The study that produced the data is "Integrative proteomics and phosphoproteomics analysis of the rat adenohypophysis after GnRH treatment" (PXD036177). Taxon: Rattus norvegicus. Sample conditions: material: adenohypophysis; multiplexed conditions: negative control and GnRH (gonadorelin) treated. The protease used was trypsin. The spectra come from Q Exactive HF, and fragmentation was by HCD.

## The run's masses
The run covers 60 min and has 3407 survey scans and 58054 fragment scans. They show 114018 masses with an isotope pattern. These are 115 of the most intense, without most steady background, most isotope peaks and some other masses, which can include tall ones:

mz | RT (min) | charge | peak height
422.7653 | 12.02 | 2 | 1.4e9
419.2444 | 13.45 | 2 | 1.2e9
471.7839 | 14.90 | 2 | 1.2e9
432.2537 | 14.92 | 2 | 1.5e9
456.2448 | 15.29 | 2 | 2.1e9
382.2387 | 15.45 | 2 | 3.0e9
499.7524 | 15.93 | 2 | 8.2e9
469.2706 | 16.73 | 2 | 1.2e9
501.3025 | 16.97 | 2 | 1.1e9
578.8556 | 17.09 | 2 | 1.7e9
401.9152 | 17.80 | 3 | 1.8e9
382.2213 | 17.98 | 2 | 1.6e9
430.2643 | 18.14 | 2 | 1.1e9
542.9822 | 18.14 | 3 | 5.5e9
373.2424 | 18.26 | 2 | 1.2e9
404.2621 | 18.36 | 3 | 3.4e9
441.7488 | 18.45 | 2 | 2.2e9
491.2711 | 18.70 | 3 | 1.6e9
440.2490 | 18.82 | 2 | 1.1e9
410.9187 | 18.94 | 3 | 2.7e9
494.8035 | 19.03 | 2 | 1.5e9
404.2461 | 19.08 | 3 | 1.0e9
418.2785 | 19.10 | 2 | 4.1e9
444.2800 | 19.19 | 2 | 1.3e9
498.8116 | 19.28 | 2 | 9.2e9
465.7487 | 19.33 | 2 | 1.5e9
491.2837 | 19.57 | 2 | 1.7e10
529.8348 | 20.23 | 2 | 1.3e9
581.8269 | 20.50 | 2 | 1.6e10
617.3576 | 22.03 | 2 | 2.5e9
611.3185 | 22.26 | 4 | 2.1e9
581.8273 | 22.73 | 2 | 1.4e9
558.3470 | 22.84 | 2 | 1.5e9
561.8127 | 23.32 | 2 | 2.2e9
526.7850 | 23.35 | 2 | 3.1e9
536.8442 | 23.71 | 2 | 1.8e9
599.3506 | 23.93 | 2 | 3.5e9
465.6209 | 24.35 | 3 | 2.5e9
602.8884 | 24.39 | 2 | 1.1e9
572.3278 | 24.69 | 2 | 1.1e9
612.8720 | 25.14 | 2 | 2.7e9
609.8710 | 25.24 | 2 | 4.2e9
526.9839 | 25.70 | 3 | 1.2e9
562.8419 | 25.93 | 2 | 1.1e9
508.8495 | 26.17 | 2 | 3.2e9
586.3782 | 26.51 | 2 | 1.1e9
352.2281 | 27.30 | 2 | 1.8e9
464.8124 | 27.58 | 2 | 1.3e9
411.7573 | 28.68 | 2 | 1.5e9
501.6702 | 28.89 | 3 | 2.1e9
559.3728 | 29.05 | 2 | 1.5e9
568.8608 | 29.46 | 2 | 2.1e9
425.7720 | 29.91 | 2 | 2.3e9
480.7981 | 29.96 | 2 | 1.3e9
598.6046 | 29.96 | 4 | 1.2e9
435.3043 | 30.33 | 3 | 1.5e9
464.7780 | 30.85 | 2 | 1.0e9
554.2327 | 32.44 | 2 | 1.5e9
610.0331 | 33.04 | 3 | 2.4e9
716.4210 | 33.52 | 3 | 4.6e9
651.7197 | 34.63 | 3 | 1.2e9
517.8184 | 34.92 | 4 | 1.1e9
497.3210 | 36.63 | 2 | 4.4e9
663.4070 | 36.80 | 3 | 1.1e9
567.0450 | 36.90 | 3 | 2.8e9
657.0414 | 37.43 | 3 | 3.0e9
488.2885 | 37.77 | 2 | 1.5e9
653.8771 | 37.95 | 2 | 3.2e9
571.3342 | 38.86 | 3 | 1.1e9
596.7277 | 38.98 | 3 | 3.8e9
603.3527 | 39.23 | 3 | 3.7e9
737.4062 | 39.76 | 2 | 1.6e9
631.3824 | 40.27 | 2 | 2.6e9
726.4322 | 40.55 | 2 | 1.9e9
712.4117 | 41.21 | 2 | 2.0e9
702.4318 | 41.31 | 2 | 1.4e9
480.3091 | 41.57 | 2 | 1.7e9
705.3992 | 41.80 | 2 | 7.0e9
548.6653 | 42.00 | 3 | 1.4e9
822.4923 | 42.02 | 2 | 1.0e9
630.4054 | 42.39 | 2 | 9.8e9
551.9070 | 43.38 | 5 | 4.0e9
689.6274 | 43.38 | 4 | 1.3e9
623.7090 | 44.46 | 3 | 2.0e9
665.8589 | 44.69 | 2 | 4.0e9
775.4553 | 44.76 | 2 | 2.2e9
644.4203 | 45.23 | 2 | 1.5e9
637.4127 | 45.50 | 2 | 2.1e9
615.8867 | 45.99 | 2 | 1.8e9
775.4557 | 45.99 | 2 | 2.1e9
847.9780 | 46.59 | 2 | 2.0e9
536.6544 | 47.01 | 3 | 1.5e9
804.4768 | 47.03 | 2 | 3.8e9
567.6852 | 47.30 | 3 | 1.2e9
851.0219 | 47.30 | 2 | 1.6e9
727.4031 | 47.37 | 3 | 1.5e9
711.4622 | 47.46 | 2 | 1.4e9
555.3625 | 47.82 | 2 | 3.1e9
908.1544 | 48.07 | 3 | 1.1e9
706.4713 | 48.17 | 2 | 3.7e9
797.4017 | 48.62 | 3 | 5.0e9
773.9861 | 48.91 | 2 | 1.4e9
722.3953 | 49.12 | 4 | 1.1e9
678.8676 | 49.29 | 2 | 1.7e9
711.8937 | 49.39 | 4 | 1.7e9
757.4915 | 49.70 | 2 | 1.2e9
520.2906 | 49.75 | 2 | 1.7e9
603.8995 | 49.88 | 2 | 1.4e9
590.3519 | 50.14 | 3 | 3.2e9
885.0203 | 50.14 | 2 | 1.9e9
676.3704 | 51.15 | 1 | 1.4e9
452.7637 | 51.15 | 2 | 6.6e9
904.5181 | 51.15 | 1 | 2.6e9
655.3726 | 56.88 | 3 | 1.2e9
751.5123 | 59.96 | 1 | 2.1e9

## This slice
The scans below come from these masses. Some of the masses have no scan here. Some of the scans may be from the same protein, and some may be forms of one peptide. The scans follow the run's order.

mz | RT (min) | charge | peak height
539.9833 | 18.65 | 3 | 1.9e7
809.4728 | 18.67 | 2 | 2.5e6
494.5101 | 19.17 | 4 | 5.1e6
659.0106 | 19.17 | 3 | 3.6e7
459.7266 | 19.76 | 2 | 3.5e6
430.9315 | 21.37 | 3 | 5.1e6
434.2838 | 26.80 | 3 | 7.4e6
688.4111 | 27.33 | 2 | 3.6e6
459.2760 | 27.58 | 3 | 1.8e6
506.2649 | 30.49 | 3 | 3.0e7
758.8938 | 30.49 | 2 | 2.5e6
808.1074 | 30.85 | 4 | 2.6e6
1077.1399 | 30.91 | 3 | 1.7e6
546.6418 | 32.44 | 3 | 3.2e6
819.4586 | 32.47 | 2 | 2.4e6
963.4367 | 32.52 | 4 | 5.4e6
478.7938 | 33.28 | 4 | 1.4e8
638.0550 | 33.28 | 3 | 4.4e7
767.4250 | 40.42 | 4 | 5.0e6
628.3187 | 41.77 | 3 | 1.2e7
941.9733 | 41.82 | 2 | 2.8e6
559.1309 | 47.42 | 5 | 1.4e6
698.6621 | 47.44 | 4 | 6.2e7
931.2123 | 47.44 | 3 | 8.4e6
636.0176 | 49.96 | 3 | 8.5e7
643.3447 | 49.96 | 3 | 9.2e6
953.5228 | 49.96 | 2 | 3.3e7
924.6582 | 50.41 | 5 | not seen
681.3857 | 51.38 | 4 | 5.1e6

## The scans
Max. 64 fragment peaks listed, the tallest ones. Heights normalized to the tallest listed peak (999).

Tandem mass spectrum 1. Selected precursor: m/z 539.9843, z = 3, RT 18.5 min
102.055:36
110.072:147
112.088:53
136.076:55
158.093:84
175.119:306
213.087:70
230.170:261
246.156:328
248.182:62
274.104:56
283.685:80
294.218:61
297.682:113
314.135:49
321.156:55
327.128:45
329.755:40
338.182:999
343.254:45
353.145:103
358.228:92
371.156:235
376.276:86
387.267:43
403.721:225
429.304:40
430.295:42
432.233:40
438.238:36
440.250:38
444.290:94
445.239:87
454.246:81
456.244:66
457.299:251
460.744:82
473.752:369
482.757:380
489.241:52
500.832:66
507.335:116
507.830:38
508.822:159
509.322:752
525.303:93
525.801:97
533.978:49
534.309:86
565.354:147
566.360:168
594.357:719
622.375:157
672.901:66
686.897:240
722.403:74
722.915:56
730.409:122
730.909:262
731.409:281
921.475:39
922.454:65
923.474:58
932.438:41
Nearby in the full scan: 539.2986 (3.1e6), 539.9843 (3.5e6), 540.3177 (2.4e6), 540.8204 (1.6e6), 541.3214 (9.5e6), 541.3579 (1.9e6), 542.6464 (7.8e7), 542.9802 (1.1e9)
Interpretation: [TMT6plex]-K[TMT6plex]VSNLENEAR (prob. 0.99)
Protein: Laminin subunit gamma-1 (Lamc1, F1MAA7)
Labelled peaks: Imm-E 102.055; Imm-R-NH3 112.088; y1-NH3 158.093; y1 175.119; whole tag 230.170; y2 246.156; b1^2+ 294.218; b3^2+ 387.267; b4^2+ 444.290; y4 489.241; b5^2+ 500.832; prec-H2O^3+ 533.978; prec-NH3^3+ 534.309; b6^2+ 565.354; b7^2+ 622.375; b8^2+ 686.897; y8 932.438

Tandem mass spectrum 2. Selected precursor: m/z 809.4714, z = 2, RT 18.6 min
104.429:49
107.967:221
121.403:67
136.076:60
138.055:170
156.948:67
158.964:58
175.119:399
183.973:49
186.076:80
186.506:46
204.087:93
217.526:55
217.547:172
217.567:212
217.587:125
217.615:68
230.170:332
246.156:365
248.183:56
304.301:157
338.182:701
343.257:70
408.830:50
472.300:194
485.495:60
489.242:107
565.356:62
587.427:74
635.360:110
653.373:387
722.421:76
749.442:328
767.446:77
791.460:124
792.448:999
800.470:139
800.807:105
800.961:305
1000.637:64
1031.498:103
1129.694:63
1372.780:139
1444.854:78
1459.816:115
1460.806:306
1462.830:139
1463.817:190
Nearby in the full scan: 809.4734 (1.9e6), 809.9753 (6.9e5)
Same neutral mass as scan 1, in a different charge state and at about the same time. The peaks in common include scan 1's b6^2+, y1, y2 and y4.
Interpretation: [TMT6plex]-K[TMT6plex]VSNLENEAR (prob. 0.98)
Protein: Laminin subunit gamma-1 (Lamc1, F1MAA7)
Labelled peaks: y1 175.119; whole tag 230.170; y2 246.156; y4 489.242; b6^2+ 565.356; b1 587.427; b9^2+ 722.421; prec-H2O^2+ 800.470; prec-NH3^2+ 800.961; b5 1000.637; y9 1031.498; b6 1129.694; b8 1372.780

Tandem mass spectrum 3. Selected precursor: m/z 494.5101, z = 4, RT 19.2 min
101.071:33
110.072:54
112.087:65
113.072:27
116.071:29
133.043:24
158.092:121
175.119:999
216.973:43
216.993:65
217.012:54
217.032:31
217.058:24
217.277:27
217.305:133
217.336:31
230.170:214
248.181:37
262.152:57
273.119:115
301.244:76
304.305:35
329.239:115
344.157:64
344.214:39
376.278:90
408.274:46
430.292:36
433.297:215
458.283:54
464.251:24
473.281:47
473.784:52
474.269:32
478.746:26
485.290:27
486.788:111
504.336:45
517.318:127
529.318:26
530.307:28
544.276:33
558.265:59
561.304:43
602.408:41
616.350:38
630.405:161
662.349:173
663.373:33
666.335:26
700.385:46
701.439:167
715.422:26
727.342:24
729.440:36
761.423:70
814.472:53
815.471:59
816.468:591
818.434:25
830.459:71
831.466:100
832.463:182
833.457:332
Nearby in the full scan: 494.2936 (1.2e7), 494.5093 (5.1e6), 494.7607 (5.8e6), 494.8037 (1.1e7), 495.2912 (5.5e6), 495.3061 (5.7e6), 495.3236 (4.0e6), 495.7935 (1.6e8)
Interpretation: [TMT6plex]-EVVC[Carbamidomethyl]THC[Carbamidomethyl]PTGTAGK[TMT6plex] (prob. 0.90)
Protein: Laminin subunit gamma-1 (Lamc1, F1MAA7)
Labelled peaks: Imm-H 110.072; Imm-C(cam) 133.043; whole tag 230.170; y1 376.278; a2 430.292; y2 433.297; b2 458.283; y3 504.336; b7^2+ 558.265; b11-H2O^2+ 727.342; b5 818.434

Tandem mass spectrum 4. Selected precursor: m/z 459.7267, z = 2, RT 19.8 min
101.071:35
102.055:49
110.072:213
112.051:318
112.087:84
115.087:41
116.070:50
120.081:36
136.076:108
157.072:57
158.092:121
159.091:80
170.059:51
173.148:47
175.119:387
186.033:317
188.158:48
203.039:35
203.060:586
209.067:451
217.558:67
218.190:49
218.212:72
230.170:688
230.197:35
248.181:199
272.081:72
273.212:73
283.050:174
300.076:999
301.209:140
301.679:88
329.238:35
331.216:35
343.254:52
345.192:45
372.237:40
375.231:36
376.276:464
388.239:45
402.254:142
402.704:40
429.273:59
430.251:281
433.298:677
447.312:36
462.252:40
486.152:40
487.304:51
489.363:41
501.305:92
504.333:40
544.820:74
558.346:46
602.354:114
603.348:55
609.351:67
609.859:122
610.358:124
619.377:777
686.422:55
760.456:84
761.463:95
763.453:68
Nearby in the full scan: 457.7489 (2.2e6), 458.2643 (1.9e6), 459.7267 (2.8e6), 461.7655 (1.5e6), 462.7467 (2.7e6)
Interpretation: not identified

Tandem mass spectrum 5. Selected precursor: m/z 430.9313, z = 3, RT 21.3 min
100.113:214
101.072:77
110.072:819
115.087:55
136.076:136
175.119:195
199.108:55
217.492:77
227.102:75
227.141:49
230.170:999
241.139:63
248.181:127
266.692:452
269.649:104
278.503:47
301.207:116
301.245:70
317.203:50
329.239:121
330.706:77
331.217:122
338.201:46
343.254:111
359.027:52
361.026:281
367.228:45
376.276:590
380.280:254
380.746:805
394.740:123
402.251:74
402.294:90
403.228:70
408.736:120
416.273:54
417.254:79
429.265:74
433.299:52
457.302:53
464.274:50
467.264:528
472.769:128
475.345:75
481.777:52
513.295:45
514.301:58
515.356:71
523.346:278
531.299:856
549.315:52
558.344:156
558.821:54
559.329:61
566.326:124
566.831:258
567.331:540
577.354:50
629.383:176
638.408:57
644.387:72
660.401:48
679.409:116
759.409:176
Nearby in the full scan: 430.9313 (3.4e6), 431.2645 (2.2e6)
Interpretation: [TMT6plex]-VSDLDRK[TMT6plex] (prob. 0.99)
Protein: Laminin subunit gamma-1 (Lamc1, F1MAA7)
Labelled peaks: whole tag 230.170; y2^2+ 266.692; a1 301.245; b1 329.239; y1 376.276; y4^2+ 380.746; b2 416.273; y6-H2O^2+ 472.769; y6^2+ 481.777; y2-NH3 515.356; b3 531.299; b4 644.387; b5 759.409

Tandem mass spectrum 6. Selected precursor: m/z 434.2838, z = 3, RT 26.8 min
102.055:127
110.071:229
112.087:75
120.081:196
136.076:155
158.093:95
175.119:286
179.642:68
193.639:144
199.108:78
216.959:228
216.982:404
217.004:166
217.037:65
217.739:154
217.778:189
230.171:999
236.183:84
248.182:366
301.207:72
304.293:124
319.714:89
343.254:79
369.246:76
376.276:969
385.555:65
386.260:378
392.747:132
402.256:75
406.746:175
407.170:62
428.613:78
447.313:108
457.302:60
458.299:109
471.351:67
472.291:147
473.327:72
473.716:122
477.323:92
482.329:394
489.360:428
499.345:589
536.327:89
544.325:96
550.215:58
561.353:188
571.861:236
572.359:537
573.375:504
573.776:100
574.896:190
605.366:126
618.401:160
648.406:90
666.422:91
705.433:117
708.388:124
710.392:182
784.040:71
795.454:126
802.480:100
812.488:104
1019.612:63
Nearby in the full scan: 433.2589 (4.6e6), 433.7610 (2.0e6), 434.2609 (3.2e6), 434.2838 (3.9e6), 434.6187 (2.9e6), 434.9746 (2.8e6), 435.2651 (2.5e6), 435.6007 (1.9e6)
Interpretation: [TMT6plex]-RLPSELK[TMT6plex] (prob. 0.99)
Protein: RNA polymerase III subunit GL (Polr3gl, A0ABK0LKL7)
Labelled peaks: Imm-E 102.055; Imm-R-NH3 112.087; b1^2+ 193.639; whole tag 230.171; y1 376.276; y5-H2O^2+ 392.747; b5^2+ 406.746; prec-NH3^3+ 428.613; y2-H2O 471.351; b2-NH3 482.329; y2 489.360; y3 618.401; b4-NH3 666.422; y4 705.433; b5-NH3 795.454; y5 802.480; b5 812.488

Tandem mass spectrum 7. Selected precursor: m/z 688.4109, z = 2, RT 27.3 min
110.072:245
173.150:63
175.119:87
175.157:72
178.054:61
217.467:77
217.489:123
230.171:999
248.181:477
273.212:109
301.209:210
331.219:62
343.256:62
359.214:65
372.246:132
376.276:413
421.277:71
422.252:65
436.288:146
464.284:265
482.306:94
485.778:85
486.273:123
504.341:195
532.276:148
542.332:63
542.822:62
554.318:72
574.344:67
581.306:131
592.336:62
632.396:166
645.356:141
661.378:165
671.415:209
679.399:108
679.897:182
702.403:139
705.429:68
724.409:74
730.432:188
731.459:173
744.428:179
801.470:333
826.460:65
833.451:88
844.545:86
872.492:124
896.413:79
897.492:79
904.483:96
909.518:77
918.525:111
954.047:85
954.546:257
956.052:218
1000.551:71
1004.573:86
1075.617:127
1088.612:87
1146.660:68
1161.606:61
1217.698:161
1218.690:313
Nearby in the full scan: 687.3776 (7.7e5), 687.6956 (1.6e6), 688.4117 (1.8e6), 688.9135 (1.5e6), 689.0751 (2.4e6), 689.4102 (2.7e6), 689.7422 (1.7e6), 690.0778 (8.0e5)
Interpretation: [TMT6plex]-AAC[Carbamidomethyl]LVQQK[TMT6plex] (prob. 0.99)
Protein: Ankyrin repeat and IBR domain-containing protein 1 (Ankib1, D4A731)
Labelled peaks: whole tag 230.171; a1 273.212; b1 301.209; b2 372.246; y1 376.276; y2 504.341; b3 532.276; y3 632.396; b4 645.356; prec-H2O^2+ 679.399; prec-NH3^2+ 679.897; y4 731.459; b5 744.428; y5 844.545; b6 872.492; b7 1000.551; y6 1004.573; y7 1075.617

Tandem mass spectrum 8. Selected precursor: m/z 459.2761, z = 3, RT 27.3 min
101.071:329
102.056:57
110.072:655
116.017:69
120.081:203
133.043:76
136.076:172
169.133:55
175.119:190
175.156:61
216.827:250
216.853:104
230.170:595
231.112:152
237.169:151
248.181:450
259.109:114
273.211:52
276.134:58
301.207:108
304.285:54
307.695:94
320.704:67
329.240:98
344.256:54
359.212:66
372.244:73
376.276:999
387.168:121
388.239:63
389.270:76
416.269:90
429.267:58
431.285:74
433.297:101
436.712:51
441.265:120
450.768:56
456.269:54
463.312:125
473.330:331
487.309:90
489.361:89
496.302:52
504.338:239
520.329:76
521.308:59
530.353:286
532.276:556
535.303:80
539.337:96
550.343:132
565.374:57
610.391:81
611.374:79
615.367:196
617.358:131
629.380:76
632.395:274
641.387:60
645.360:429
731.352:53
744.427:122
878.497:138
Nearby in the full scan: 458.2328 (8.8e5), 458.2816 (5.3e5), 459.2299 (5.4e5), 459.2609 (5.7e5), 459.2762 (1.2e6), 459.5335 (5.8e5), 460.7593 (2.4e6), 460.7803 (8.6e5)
The same neutral mass as scan 7, in a different charge state and at about the same time. Shared peaks include scan 7's b1, b2, b3, b4, b5, y1, y2 and y3.
Interpretation: [TMT6plex]-AAC[Carbamidomethyl]LVQQK[TMT6plex] (prob. 0.99)
Protein: Ankyrin repeat and IBR domain-containing protein 1 (Ankib1, D4A731)
Labelled peaks: Imm-Q 101.071; Imm-C(cam) 133.043; whole tag 230.170; a1 273.211; b1 301.207; y7^3+ 359.212; b2 372.244; y1 376.276; y2-NH3 487.309; y2 504.338; b3 532.276; y3-NH3 615.367; y3 632.395; b4 645.360; b5 744.427

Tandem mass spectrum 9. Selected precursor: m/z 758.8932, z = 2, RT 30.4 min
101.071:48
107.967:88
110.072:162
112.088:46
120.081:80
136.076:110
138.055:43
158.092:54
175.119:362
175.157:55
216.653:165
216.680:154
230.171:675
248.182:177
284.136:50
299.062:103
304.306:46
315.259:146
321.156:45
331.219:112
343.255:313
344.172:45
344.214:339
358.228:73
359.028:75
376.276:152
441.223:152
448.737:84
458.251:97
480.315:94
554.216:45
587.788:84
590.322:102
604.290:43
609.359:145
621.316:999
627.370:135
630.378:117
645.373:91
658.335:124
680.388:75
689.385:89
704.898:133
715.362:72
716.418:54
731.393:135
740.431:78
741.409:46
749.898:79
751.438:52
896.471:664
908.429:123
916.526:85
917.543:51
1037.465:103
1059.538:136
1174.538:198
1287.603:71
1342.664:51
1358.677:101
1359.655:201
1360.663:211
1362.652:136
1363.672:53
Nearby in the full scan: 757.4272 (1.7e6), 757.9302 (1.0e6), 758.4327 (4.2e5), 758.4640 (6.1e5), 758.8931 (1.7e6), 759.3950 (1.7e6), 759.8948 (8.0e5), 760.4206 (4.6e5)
Interpretation: [TMT6plex]-LHEATDYPWR (prob. 0.99)
Protein: Laminin subunit gamma-1 (Lamc1, F1MAA7)
Labelled peaks: Imm-H 110.072; Imm-R-NH3 112.088; Imm-Y 136.076; y1-NH3 158.092; y1 175.119; whole tag 230.171; a1 315.259; b1 343.255; y2-NH3 344.172; y3-NH3 441.223; b6^2+ 448.737; y3 458.251; b2 480.315; y4-NH3 604.290; b3 609.359; y4 621.316; b4 680.388; prec-H2O^2+ 749.898; b6 896.471; y7 908.429; y8 1037.465; b7 1059.538; y9 1174.538; b9 1342.664

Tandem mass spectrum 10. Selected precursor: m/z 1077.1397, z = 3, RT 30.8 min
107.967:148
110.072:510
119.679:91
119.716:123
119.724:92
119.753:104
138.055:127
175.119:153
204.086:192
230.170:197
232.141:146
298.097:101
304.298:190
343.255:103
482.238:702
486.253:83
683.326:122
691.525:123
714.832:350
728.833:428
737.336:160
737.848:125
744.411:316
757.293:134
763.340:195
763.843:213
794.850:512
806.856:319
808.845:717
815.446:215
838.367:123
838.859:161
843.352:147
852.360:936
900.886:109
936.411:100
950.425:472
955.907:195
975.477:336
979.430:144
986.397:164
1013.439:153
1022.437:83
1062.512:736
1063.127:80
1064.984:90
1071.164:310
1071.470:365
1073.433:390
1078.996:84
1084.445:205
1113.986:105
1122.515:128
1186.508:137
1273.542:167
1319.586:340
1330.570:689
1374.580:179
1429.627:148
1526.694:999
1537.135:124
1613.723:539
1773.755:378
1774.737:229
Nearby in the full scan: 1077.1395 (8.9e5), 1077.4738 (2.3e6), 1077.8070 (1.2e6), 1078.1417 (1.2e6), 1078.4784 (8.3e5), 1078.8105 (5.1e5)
Interpretation: [TMT6plex]-LGNTEAC[Carbamidomethyl]SPC[Carbamidomethyl]HC[Carbamidomethyl]SPVGSLSTQC[Carbamidomethyl]DSYGR (prob. 0.99)
Protein: Laminin subunit gamma-1 (Lamc1, F1MAA7)
Labelled peaks: Imm-H 110.072; y1 175.119; whole tag 230.170; y2 232.141; int C[Carbamidomethyl]H 298.097; b1 343.255; y4 482.238; b11^2+ 728.833; b5 744.411; y6 757.293; y14^2+ 763.843; b12^2+ 808.845; b6 815.446; b13-H2O^2+ 843.352; b13^2+ 852.360; b14^2+ 900.886; b15^2+ 950.425; y17^2+ 955.907; b7 975.477; y8 986.397; b17-H2O^2+ 1013.439; b17^2+ 1022.437; b8 1062.512; prec-NH3^3+ 1071.470; y9 1073.433; b18^2+ 1078.996; y19^2+ 1084.445; b19-NH3^2+ 1113.986; b19^2+ 1122.515; y10 1186.508; y11 1273.542; b10 1319.586; y12 1330.570; b23^2+ 1374.580; y13 1429.627; y14 1526.694; y15 1613.723; y16 1773.755

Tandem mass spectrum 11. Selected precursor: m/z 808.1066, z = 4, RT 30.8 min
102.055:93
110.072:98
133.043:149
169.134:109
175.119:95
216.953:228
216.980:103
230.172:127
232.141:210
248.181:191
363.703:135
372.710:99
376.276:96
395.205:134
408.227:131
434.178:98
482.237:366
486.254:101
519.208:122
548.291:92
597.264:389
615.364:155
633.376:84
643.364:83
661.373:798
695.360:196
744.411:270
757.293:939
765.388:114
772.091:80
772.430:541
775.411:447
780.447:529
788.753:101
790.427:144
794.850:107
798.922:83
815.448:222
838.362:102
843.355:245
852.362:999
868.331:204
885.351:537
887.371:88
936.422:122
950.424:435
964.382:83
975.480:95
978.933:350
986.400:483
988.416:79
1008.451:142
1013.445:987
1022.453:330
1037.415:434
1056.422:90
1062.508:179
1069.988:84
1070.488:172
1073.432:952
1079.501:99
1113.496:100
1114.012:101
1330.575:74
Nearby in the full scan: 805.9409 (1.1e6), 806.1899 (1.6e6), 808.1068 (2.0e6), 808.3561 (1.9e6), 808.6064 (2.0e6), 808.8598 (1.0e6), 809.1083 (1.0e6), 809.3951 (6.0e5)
The same neutral mass as scan 10, in a different charge state and at about the same time. Shared peaks include that scan's b17^2+, y1, y2, y4, y6, y8, y9 and y12.
Interpretation: [TMT6plex]-LGNTEAC[Carbamidomethyl]SPC[Carbamidomethyl]HC[Carbamidomethyl]SPVGSLSTQC[Carbamidomethyl]DSYGR (prob. 0.99)
Protein: Laminin subunit gamma-1 (Lamc1, F1MAA7)
Labelled peaks: Imm-E 102.055; Imm-H 110.072; Imm-C(cam) 133.043; y1 175.119; whole tag 230.172; y2 232.141; y3 395.205; y7-H2O^2+ 434.178; y4 482.237; y5 597.264; b4 615.364; b5 744.411; y6 757.293; b6 815.448; b13-H2O^2+ 843.355; b13^2+ 852.362; y7-NH3 868.331; y7 885.351; b15^2+ 950.424; b7 975.480; b16^2+ 978.933; y8 986.400; b17-H2O^2+ 1013.445; b17^2+ 1022.453; b8 1062.508; b18-H2O^2+ 1069.988; b18-NH3^2+ 1070.488; y9 1073.432; b19-H2O^2+ 1113.496; y12 1330.575

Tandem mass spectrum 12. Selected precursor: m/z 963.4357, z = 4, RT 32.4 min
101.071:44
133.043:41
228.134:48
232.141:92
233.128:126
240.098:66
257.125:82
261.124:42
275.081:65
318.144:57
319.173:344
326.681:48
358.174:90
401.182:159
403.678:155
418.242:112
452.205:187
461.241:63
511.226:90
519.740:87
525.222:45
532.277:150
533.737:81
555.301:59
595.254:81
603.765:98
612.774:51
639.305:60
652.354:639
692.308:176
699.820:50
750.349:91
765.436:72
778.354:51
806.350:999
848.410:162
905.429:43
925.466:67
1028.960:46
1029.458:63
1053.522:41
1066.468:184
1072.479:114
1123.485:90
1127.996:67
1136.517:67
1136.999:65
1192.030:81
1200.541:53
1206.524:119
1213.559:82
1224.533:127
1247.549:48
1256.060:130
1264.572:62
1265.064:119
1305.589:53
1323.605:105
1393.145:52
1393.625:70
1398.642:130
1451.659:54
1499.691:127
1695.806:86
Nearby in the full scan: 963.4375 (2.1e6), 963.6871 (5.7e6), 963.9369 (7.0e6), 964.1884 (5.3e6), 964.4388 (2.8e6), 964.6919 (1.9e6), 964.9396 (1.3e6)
Interpretation: [TMT6plex]-AC[Carbamidomethyl]AC[Carbamidomethyl]NPYGTVQQQSSC[Carbamidomethyl]NPVTGQC[Carbamidomethyl]QC[Carbamidomethyl]LPHVSGR (prob. 0.99)
Protein: Laminin subunit gamma-1 (Lamc1, F1MAA7)
Labelled peaks: Imm-Q 101.071; Imm-C(cam) 133.043; int VQ 228.134; y2 232.141; int PY-CO 233.128; int QQ 257.125; int PY 261.124; int C[Carbamidomethyl]N 275.081; int PYG 318.144; y3 319.173; y6^2+ 326.681; y4 418.242; b2 461.241; b3 532.277; y5 555.301; y6 652.354; b4 692.308; y12^2+ 699.820; y13^2+ 750.349; y7 765.436; a5 778.354; b5 806.350; y15^2+ 848.410; y16^2+ 905.429; y8 925.466; y18^2+ 1028.960; y18^2+ isotope 1029.458; y9 1053.522; b7 1066.468; y19^2+ 1072.479; b8 1123.485; y20-NH3^2+ 1127.996; y20^2+ 1136.517; y21-NH3^2+ 1192.030; y21^2+ 1200.541; b9-H2O 1206.524; y10 1213.559; b9 1224.533; y22-NH3^2+ 1256.060; y22^2+ 1264.572; y22^2+ isotope 1265.064; b10-H2O 1305.589; b10 1323.605; y25^2+ 1393.145; y12 1398.642; b11 1451.659; y13 1499.691; y15 1695.806

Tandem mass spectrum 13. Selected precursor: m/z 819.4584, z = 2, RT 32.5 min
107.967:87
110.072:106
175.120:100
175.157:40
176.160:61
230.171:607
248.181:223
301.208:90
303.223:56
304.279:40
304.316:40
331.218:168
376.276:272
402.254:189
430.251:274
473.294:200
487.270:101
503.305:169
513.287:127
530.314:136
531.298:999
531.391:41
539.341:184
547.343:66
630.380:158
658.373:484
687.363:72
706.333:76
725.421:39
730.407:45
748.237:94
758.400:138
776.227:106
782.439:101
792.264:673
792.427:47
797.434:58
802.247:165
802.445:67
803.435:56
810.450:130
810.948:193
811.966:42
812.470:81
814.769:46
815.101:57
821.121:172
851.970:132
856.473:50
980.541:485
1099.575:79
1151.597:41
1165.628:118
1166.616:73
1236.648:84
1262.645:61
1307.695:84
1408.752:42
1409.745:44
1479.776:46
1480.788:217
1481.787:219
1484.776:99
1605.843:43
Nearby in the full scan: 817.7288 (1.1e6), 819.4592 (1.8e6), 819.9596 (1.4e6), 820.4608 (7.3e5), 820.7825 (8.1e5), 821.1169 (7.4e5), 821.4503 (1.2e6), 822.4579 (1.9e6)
Interpretation: [TMT6plex]-TAAGQPTGWYK[TMT6plex] (prob. 0.99)
Protein: N-sulfoglucosamine sulfohydrolase (Sgsh, A0A8I5ZZ84)
Labelled peaks: whole tag 230.171; a1 303.223; b1 331.218; y1 376.276; b2 402.254; b3 473.294; b4 530.314; y2 539.341; a5 630.380; b5 658.373; y3 725.421; y4 782.439; prec-H2O^2+ 810.450; prec-NH3^2+ 810.948; b7 856.473; y6 980.541; b9 1099.575; y8 1165.628; y9 1236.648; b10 1262.645; y10 1307.695

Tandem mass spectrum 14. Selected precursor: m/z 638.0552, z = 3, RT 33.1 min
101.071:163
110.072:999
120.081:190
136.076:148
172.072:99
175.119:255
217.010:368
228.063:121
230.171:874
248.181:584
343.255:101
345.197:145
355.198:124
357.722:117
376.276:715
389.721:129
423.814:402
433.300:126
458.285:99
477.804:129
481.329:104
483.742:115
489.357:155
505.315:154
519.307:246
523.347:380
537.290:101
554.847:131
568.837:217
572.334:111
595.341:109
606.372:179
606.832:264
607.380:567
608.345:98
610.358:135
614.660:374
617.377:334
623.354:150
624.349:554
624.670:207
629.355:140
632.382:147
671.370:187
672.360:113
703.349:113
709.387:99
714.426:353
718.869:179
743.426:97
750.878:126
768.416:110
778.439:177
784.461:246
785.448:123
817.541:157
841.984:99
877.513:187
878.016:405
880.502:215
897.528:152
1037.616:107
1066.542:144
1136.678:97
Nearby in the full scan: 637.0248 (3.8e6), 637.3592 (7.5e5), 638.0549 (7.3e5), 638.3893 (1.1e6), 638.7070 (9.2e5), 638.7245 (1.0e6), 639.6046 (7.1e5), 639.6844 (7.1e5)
Interpretation: [TMT6plex]-DIHNLEDIK[TMT6plex]K[TMT6plex] (prob. 0.98)
Protein: Laminin subunit gamma-1 (Lamc1, F1MAA7)
Labelled peaks: Imm-H 110.072; whole tag 230.171; b1 345.197; b4^2+ 355.198; y1 376.276; y3^2+ 423.814; b2 458.285; y4^2+ 481.329; b3 595.341; prec-NH3^3+ 632.382; b4 709.387; b7 1066.542

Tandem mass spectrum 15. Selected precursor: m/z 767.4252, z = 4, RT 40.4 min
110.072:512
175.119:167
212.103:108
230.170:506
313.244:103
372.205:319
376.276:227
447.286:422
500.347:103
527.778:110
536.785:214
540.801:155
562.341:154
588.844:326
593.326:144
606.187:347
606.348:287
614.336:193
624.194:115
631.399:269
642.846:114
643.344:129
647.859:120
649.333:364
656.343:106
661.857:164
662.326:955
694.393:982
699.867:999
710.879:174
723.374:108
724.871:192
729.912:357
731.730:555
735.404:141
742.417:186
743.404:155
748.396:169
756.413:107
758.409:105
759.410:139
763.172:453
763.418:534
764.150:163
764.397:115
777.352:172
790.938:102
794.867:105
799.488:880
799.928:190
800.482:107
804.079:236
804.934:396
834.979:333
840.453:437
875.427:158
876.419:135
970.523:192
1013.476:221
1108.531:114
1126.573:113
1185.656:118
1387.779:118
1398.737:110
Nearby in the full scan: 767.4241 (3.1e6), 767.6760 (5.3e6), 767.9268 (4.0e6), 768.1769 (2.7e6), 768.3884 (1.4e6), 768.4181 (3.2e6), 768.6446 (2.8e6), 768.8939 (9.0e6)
Interpretation: [TMT6plex]-C[Carbamidomethyl]K[TMT6plex]EGFFGNPLAPNPADK[TMT6plex]C[Carbamidomethyl]K[TMT6plex] (prob. 0.99)
Protein: Laminin subunit gamma-1 (Lamc1, F1MAA7)
Labelled peaks: whole tag 230.170; y1 376.276; y3^2+ 447.286; b5^2+ 540.801; y6^2+ 588.844; b6^2+ 614.336; b7^2+ 642.846; b7^2+ isotope 643.344; y8^2+ 694.393; b8^2+ 699.867; y9^2+ 729.912; b9^2+ 748.396; prec-NH3^4+ 763.172; prec-NH3^4+ isotope 763.418; b10^2+ 804.934; y11^2+ 834.979; b11^2+ 840.453; y8 1387.779; b8 1398.737

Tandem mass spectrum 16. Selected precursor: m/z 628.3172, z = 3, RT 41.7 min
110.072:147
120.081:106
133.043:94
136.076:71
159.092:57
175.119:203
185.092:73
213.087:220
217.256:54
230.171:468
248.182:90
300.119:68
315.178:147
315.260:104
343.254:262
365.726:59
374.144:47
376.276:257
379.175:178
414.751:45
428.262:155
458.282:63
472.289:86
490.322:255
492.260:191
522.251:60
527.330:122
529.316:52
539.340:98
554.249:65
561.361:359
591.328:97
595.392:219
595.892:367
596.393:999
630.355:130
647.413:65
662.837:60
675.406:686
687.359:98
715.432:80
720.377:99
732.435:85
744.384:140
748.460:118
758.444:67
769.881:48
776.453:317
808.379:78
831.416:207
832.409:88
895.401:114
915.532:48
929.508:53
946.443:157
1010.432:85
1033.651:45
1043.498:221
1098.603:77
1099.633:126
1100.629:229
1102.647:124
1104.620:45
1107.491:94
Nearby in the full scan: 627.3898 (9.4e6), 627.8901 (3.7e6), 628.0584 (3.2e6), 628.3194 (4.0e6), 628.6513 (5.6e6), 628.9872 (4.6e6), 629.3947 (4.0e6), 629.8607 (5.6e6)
Interpretation: [TMT6plex]-IFANTPDSGC[Carbamidomethyl]VLGM[Oxidation]R (prob. 0.99)
Protein: ATP-dependent 6-phosphofructokinase, muscle type (Pfkm, P47858)
Labelled peaks: Imm-F 120.081; Imm-C(cam) 133.043; y1 175.119; whole tag 230.171; int PDS 300.119; y3-CH4SO 315.178; a1 315.260; b1 343.254; y3 379.175; y4-CH4SO 428.262; b2 490.322; y4 492.260; y10-CH4SO^2+ 522.251; y5-CH4SO 527.330; y10^2+ 554.249; b3 561.361; y5 591.328; b4 675.406; y6-CH4SO 687.359; y7-CH4SO 744.384; a5 748.460; b5-H2O 758.444; b5 776.453; y7 808.379; y8-CH4SO 831.416; y8 895.401; y9-CH4SO 946.443; y9 1010.432; y10-CH4SO 1043.498; y10 1107.491

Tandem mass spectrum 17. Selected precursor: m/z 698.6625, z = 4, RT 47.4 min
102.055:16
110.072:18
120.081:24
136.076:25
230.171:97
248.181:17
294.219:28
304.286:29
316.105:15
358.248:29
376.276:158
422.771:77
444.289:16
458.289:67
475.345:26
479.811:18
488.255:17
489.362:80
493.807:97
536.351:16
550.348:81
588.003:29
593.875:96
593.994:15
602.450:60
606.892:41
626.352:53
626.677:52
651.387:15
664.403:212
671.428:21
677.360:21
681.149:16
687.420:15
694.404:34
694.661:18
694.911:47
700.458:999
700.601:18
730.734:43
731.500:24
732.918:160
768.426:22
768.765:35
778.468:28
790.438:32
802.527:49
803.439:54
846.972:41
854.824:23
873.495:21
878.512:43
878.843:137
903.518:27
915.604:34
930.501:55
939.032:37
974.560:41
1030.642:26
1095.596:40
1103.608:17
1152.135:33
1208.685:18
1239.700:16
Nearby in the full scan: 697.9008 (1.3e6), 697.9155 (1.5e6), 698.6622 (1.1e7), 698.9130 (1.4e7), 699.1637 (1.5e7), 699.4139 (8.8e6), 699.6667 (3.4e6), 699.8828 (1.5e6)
Interpretation: [TMT6plex]-K[TMT6plex]QEAAILDYDRDIAEIIK[TMT6plex] (prob. 0.99)
Protein: Laminin subunit gamma-1 (Lamc1, F1MAA7)
Labelled peaks: Imm-E 102.055; Imm-Y 136.076; whole tag 230.171; b1^2+ 294.219; b2^2+ 358.248; y1 376.276; b3^2+ 422.771; b4^2+ 458.289; y2 489.362; b5^2+ 493.807; b6^2+ 550.348; b11^3+ 588.003; y8^2+ 593.875; y3 602.450; b7^2+ 606.892; b12^3+ 626.352; y9^2+ 651.387; b8^2+ 664.403; prec-NH3^4+ 694.404; prec-NH3^4+ isotope 694.661; prec-NH3^4+ 2nd isotope 694.911; b15^3+ 730.734; y10^2+ 732.918; b16^3+ 768.426; b16^3+ isotope 768.765; y11^2+ 790.438; y5 802.527; y12^2+ 846.972; y13^2+ 903.518; y6 915.604; b12-NH3^2+ 930.501; y14^2+ 939.032; y15^2+ 974.560; y7 1030.642; b15^2+ 1095.596; b16^2+ 1152.135; b17^2+ 1208.685

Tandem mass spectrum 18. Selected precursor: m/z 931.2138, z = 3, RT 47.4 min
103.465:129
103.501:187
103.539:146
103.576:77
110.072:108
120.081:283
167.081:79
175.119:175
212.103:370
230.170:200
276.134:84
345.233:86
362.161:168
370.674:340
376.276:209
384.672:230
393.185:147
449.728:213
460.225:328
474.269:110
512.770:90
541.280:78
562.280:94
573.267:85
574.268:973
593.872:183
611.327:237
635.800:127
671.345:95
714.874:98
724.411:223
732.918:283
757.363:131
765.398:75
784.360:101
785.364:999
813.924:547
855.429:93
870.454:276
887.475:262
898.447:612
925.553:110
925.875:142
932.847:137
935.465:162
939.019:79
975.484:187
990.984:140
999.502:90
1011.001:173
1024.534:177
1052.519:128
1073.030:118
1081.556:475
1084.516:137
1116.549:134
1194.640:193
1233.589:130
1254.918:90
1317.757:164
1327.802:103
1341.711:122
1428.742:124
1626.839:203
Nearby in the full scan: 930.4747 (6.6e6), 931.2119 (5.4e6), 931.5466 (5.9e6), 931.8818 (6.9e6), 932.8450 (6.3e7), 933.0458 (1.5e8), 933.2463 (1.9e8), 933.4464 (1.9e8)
Same neutral mass as scan 17, in a different charge state and at about the same time. Recurring here: scan 17's y1, y8^2+ and y10^2+.
Interpretation: [TMT6plex]-K[TMT6plex]QEAAILDYDRDIAEIIK[TMT6plex] (prob. 0.55)
Protein: Laminin subunit gamma-1 (Lamc1, F1MAA7), if the peptide is right
Labelled peaks: whole tag 230.170; y1 376.276; y8^2+ 593.872; y10-NH3^2+ 724.411; y10^2+ 732.918; b12^2+ 939.019; b8 1327.802

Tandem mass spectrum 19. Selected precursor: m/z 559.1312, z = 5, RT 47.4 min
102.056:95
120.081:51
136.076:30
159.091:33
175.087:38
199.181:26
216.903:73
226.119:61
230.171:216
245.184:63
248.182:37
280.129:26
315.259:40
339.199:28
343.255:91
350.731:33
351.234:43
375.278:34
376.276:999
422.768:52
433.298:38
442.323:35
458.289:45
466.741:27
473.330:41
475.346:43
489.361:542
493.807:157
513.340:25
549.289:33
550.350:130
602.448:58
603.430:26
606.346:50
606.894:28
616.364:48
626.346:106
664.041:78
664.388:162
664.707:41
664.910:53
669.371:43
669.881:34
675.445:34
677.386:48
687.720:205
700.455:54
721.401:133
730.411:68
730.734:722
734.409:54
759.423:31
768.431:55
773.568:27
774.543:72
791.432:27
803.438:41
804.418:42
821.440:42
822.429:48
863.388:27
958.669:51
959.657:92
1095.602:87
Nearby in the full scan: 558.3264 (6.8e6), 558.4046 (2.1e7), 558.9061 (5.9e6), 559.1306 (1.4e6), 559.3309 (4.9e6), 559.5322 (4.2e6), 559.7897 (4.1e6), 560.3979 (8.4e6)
The same neutral mass as scan 17, at another charge and at about the same time. The peaks in common include that scan's b7^2+, b12^3+, b15^2+, b15^3+, b16^3+, y1, y2 and y3.
Interpretation: [TMT6plex]-K[TMT6plex]QEAAILDYDRDIAEIIK[TMT6plex] (prob. 0.99)
Protein: Laminin subunit gamma-1 (Lamc1, F1MAA7)
Labelled peaks: Imm-E 102.056; Imm-Y 136.076; whole tag 230.171; y2^2+ 245.184; y1 376.276; b3^2+ 422.768; b4^2+ 458.289; y2 489.361; b5^2+ 493.807; b6^2+ 550.350; y3 602.448; b7^2+ 606.894; b12^3+ 626.346; b13^3+ 664.041; b14^3+ 687.720; b15^3+ 730.734; b16^3+ 768.431; b15^2+ 1095.602

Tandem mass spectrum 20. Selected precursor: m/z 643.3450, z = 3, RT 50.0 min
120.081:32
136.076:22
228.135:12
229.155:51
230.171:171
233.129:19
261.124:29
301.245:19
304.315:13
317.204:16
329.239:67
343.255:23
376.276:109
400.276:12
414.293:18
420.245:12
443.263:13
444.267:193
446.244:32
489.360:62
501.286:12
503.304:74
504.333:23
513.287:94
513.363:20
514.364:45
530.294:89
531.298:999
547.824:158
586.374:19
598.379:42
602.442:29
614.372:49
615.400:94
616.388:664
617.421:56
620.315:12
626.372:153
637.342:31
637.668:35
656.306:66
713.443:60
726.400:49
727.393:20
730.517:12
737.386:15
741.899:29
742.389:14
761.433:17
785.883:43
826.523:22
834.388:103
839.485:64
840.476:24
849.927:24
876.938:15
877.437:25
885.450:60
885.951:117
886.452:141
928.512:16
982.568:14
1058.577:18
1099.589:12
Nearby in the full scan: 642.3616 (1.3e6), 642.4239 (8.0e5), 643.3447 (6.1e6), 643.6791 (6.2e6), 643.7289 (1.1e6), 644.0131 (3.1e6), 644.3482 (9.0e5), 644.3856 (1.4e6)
Interpretation: [TMT6plex]-SEWSDLLNDLQK[TMT6plex], carrying a sodium ion in place of a proton (+21.982 Da) at an undetermined site (prob. 0.40)
Protein: ATP-dependent 6-phosphofructokinase, muscle type (Pfkm, P47858), if the peptide is right
Labelled peaks: whole tag 230.171; b1 317.204; y1 376.276; b2 446.244; y2 504.333; y7^2+ 547.824; y3 617.421; prec-H2O^3+ 637.342; prec-NH3^3+ 637.668; y10^2+ 741.899; b5 834.388

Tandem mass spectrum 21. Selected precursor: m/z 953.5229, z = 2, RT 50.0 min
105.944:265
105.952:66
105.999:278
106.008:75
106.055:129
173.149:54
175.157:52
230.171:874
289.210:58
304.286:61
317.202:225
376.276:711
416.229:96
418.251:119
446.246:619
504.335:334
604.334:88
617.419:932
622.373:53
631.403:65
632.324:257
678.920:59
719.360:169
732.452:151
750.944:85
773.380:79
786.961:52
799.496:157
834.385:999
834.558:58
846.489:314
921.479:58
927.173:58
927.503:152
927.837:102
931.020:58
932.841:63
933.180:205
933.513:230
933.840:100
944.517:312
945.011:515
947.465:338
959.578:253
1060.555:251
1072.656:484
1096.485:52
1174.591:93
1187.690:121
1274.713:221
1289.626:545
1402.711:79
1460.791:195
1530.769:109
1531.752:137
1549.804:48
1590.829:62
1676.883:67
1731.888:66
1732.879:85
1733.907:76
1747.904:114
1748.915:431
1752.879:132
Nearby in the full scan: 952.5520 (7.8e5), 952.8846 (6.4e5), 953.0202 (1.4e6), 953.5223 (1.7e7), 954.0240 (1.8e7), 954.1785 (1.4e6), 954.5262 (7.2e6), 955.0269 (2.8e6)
Interpretation: [TMT6plex]-SEWSDLLNDLQK[TMT6plex] (prob. 0.99)
Protein: ATP-dependent 6-phosphofructokinase, muscle type (Pfkm, P47858)
Labelled peaks: whole tag 230.171; a1 289.210; b1 317.202; y1 376.276; a2 418.251; b2 446.246; y2 504.335; a3 604.334; y3 617.419; b3 632.324; b4 719.360; y4 732.452; b5 834.385; y5 846.489; prec-H2O^2+ 944.517; prec-NH3^2+ 945.011; b6 947.465; y6 959.578; b7 1060.555; y7 1072.656; b8 1174.591; y8 1187.690; y9 1274.713; b9 1289.626; b10 1402.711; y10 1460.791; b11 1530.769

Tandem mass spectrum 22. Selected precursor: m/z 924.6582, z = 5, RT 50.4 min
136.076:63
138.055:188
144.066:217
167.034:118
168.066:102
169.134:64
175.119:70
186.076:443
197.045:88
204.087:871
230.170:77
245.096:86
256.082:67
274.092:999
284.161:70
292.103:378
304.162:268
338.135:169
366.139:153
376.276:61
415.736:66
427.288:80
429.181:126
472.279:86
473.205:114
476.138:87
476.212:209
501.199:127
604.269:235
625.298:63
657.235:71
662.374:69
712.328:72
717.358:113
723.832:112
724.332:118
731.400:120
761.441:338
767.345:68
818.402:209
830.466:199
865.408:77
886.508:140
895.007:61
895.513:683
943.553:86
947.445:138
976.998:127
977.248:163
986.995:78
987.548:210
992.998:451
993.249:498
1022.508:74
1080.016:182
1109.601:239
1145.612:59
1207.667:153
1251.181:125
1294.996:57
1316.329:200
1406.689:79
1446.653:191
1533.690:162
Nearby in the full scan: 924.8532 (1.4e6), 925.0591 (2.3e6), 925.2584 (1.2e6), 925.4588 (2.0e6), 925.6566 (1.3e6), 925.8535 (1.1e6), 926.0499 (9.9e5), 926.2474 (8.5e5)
Interpretation: no confident match

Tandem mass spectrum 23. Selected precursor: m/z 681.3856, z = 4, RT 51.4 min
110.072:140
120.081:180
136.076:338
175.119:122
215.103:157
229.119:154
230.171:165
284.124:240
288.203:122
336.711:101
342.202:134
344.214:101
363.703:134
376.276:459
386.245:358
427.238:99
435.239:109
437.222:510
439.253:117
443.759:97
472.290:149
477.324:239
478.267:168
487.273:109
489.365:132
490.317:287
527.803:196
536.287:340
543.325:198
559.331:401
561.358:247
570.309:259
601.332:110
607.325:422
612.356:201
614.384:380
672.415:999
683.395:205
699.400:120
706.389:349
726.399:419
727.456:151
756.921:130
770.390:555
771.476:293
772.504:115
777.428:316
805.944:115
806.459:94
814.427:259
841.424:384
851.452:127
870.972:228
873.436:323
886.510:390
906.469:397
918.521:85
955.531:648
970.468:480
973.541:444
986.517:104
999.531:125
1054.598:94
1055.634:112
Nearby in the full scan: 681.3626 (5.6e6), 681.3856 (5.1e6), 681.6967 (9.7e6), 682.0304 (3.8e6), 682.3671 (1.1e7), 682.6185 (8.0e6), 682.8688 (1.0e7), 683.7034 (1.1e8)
Interpretation: [TMT6plex]-NPELSTQLIDIIHTAASQANK[TMT6plex] (prob. 0.90)
Protein: Testis expressed gene 10 (Predicted) (Tex10, A6KJF4)
Labelled peaks: Imm-H 110.072; whole tag 230.171; b1 344.214; y1 376.276; y2 490.317; y3 561.358; b3 570.309; b4 683.395; y13^2+ 805.944; y7 918.521; b7 999.531

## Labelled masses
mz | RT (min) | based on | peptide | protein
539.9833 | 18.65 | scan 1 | [TMT6plex]-K[TMT6plex]VSNLENEAR | Lamc1
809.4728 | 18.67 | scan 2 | [TMT6plex]-K[TMT6plex]VSNLENEAR | Lamc1
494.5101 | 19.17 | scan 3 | [TMT6plex]-EVVC[Carbamidomethyl]THC[Carbamidomethyl]PTGTAGK[TMT6plex] | Lamc1
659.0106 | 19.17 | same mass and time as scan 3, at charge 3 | [TMT6plex]-EVVC[Carbamidomethyl]THC[Carbamidomethyl]PTGTAGK[TMT6plex] | Lamc1
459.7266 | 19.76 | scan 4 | unassigned | -
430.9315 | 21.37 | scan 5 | [TMT6plex]-VSDLDRK[TMT6plex] | Lamc1
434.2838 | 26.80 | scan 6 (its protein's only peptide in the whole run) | [TMT6plex]-RLPSELK[TMT6plex] | Polr3gl (rests on one peptide)
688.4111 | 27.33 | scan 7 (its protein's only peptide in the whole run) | [TMT6plex]-AAC[Carbamidomethyl]LVQQK[TMT6plex] | Ankib1 (rests on one peptide)
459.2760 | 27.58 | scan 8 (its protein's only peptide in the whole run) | [TMT6plex]-AAC[Carbamidomethyl]LVQQK[TMT6plex] | Ankib1 (rests on one peptide)
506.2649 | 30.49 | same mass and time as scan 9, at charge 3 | [TMT6plex]-LHEATDYPWR | Lamc1
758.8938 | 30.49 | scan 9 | [TMT6plex]-LHEATDYPWR | Lamc1
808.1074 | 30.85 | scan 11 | [TMT6plex]-LGNTEAC[Carbamidomethyl]SPC[Carbamidomethyl]HC[Carbamidomethyl]SPVGSLSTQC[Carbamidomethyl]DSYGR | Lamc1
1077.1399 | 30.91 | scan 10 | [TMT6plex]-LGNTEAC[Carbamidomethyl]SPC[Carbamidomethyl]HC[Carbamidomethyl]SPVGSLSTQC[Carbamidomethyl]DSYGR | Lamc1
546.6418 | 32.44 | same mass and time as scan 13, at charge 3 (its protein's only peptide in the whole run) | [TMT6plex]-TAAGQPTGWYK[TMT6plex] | Sgsh (rests on one peptide)
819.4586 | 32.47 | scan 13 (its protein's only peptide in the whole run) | [TMT6plex]-TAAGQPTGWYK[TMT6plex] | Sgsh (rests on one peptide)
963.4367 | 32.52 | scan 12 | [TMT6plex]-AC[Carbamidomethyl]AC[Carbamidomethyl]NPYGTVQQQSSC[Carbamidomethyl]NPVTGQC[Carbamidomethyl]QC[Carbamidomethyl]LPHVSGR | Lamc1
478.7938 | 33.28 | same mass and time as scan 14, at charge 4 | [TMT6plex]-DIHNLEDIK[TMT6plex]K[TMT6plex] | Lamc1
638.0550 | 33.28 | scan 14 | [TMT6plex]-DIHNLEDIK[TMT6plex]K[TMT6plex] | Lamc1
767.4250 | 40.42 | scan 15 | [TMT6plex]-C[Carbamidomethyl]K[TMT6plex]EGFFGNPLAPNPADK[TMT6plex]C[Carbamidomethyl]K[TMT6plex] | Lamc1
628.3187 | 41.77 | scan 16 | [TMT6plex]-IFANTPDSGC[Carbamidomethyl]VLGM[Oxidation]R | Pfkm
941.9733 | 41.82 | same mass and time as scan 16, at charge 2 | [TMT6plex]-IFANTPDSGC[Carbamidomethyl]VLGM[Oxidation]R | Pfkm
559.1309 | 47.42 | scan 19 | [TMT6plex]-K[TMT6plex]QEAAILDYDRDIAEIIK[TMT6plex] | Lamc1
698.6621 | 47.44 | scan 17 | [TMT6plex]-K[TMT6plex]QEAAILDYDRDIAEIIK[TMT6plex] | Lamc1
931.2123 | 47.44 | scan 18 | [TMT6plex]-K[TMT6plex]QEAAILDYDRDIAEIIK[TMT6plex] (uncertain) | Lamc1, if the peptide is right
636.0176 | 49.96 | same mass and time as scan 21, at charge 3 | [TMT6plex]-SEWSDLLNDLQK[TMT6plex] | Pfkm
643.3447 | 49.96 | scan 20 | [TMT6plex]-SEWSDLLNDLQK[TMT6plex] + a sodium ion in place of a proton (+21.982 Da) (site open) (only a guess) | Pfkm, if the peptide is right
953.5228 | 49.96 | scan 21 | [TMT6plex]-SEWSDLLNDLQK[TMT6plex] | Pfkm
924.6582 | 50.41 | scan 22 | unassigned | -
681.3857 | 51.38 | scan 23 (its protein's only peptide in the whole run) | [TMT6plex]-NPELSTQLIDIIHTAASQANK[TMT6plex] | Tex10 (rests on one peptide)

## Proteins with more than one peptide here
- Scans 1, 2, 3, 5, 9, 10, 11, 12, 14, 15, 17 and 19: 9 peptides of Laminin subunit gamma-1 (Lamc1, F1MAA7). These scans cover residues 387-413, 625-634, 787-800, 862-912 and 1549-1592 of its 1607 residues. Scan 18 may belong here too.
- Scans 16 and 21: 2 peptides of ATP-dependent 6-phosphofructokinase, muscle type (Pfkm, P47858). These scans cover residues 130-141 and 700-714 of its 780 residues. Scan 20 may belong here too.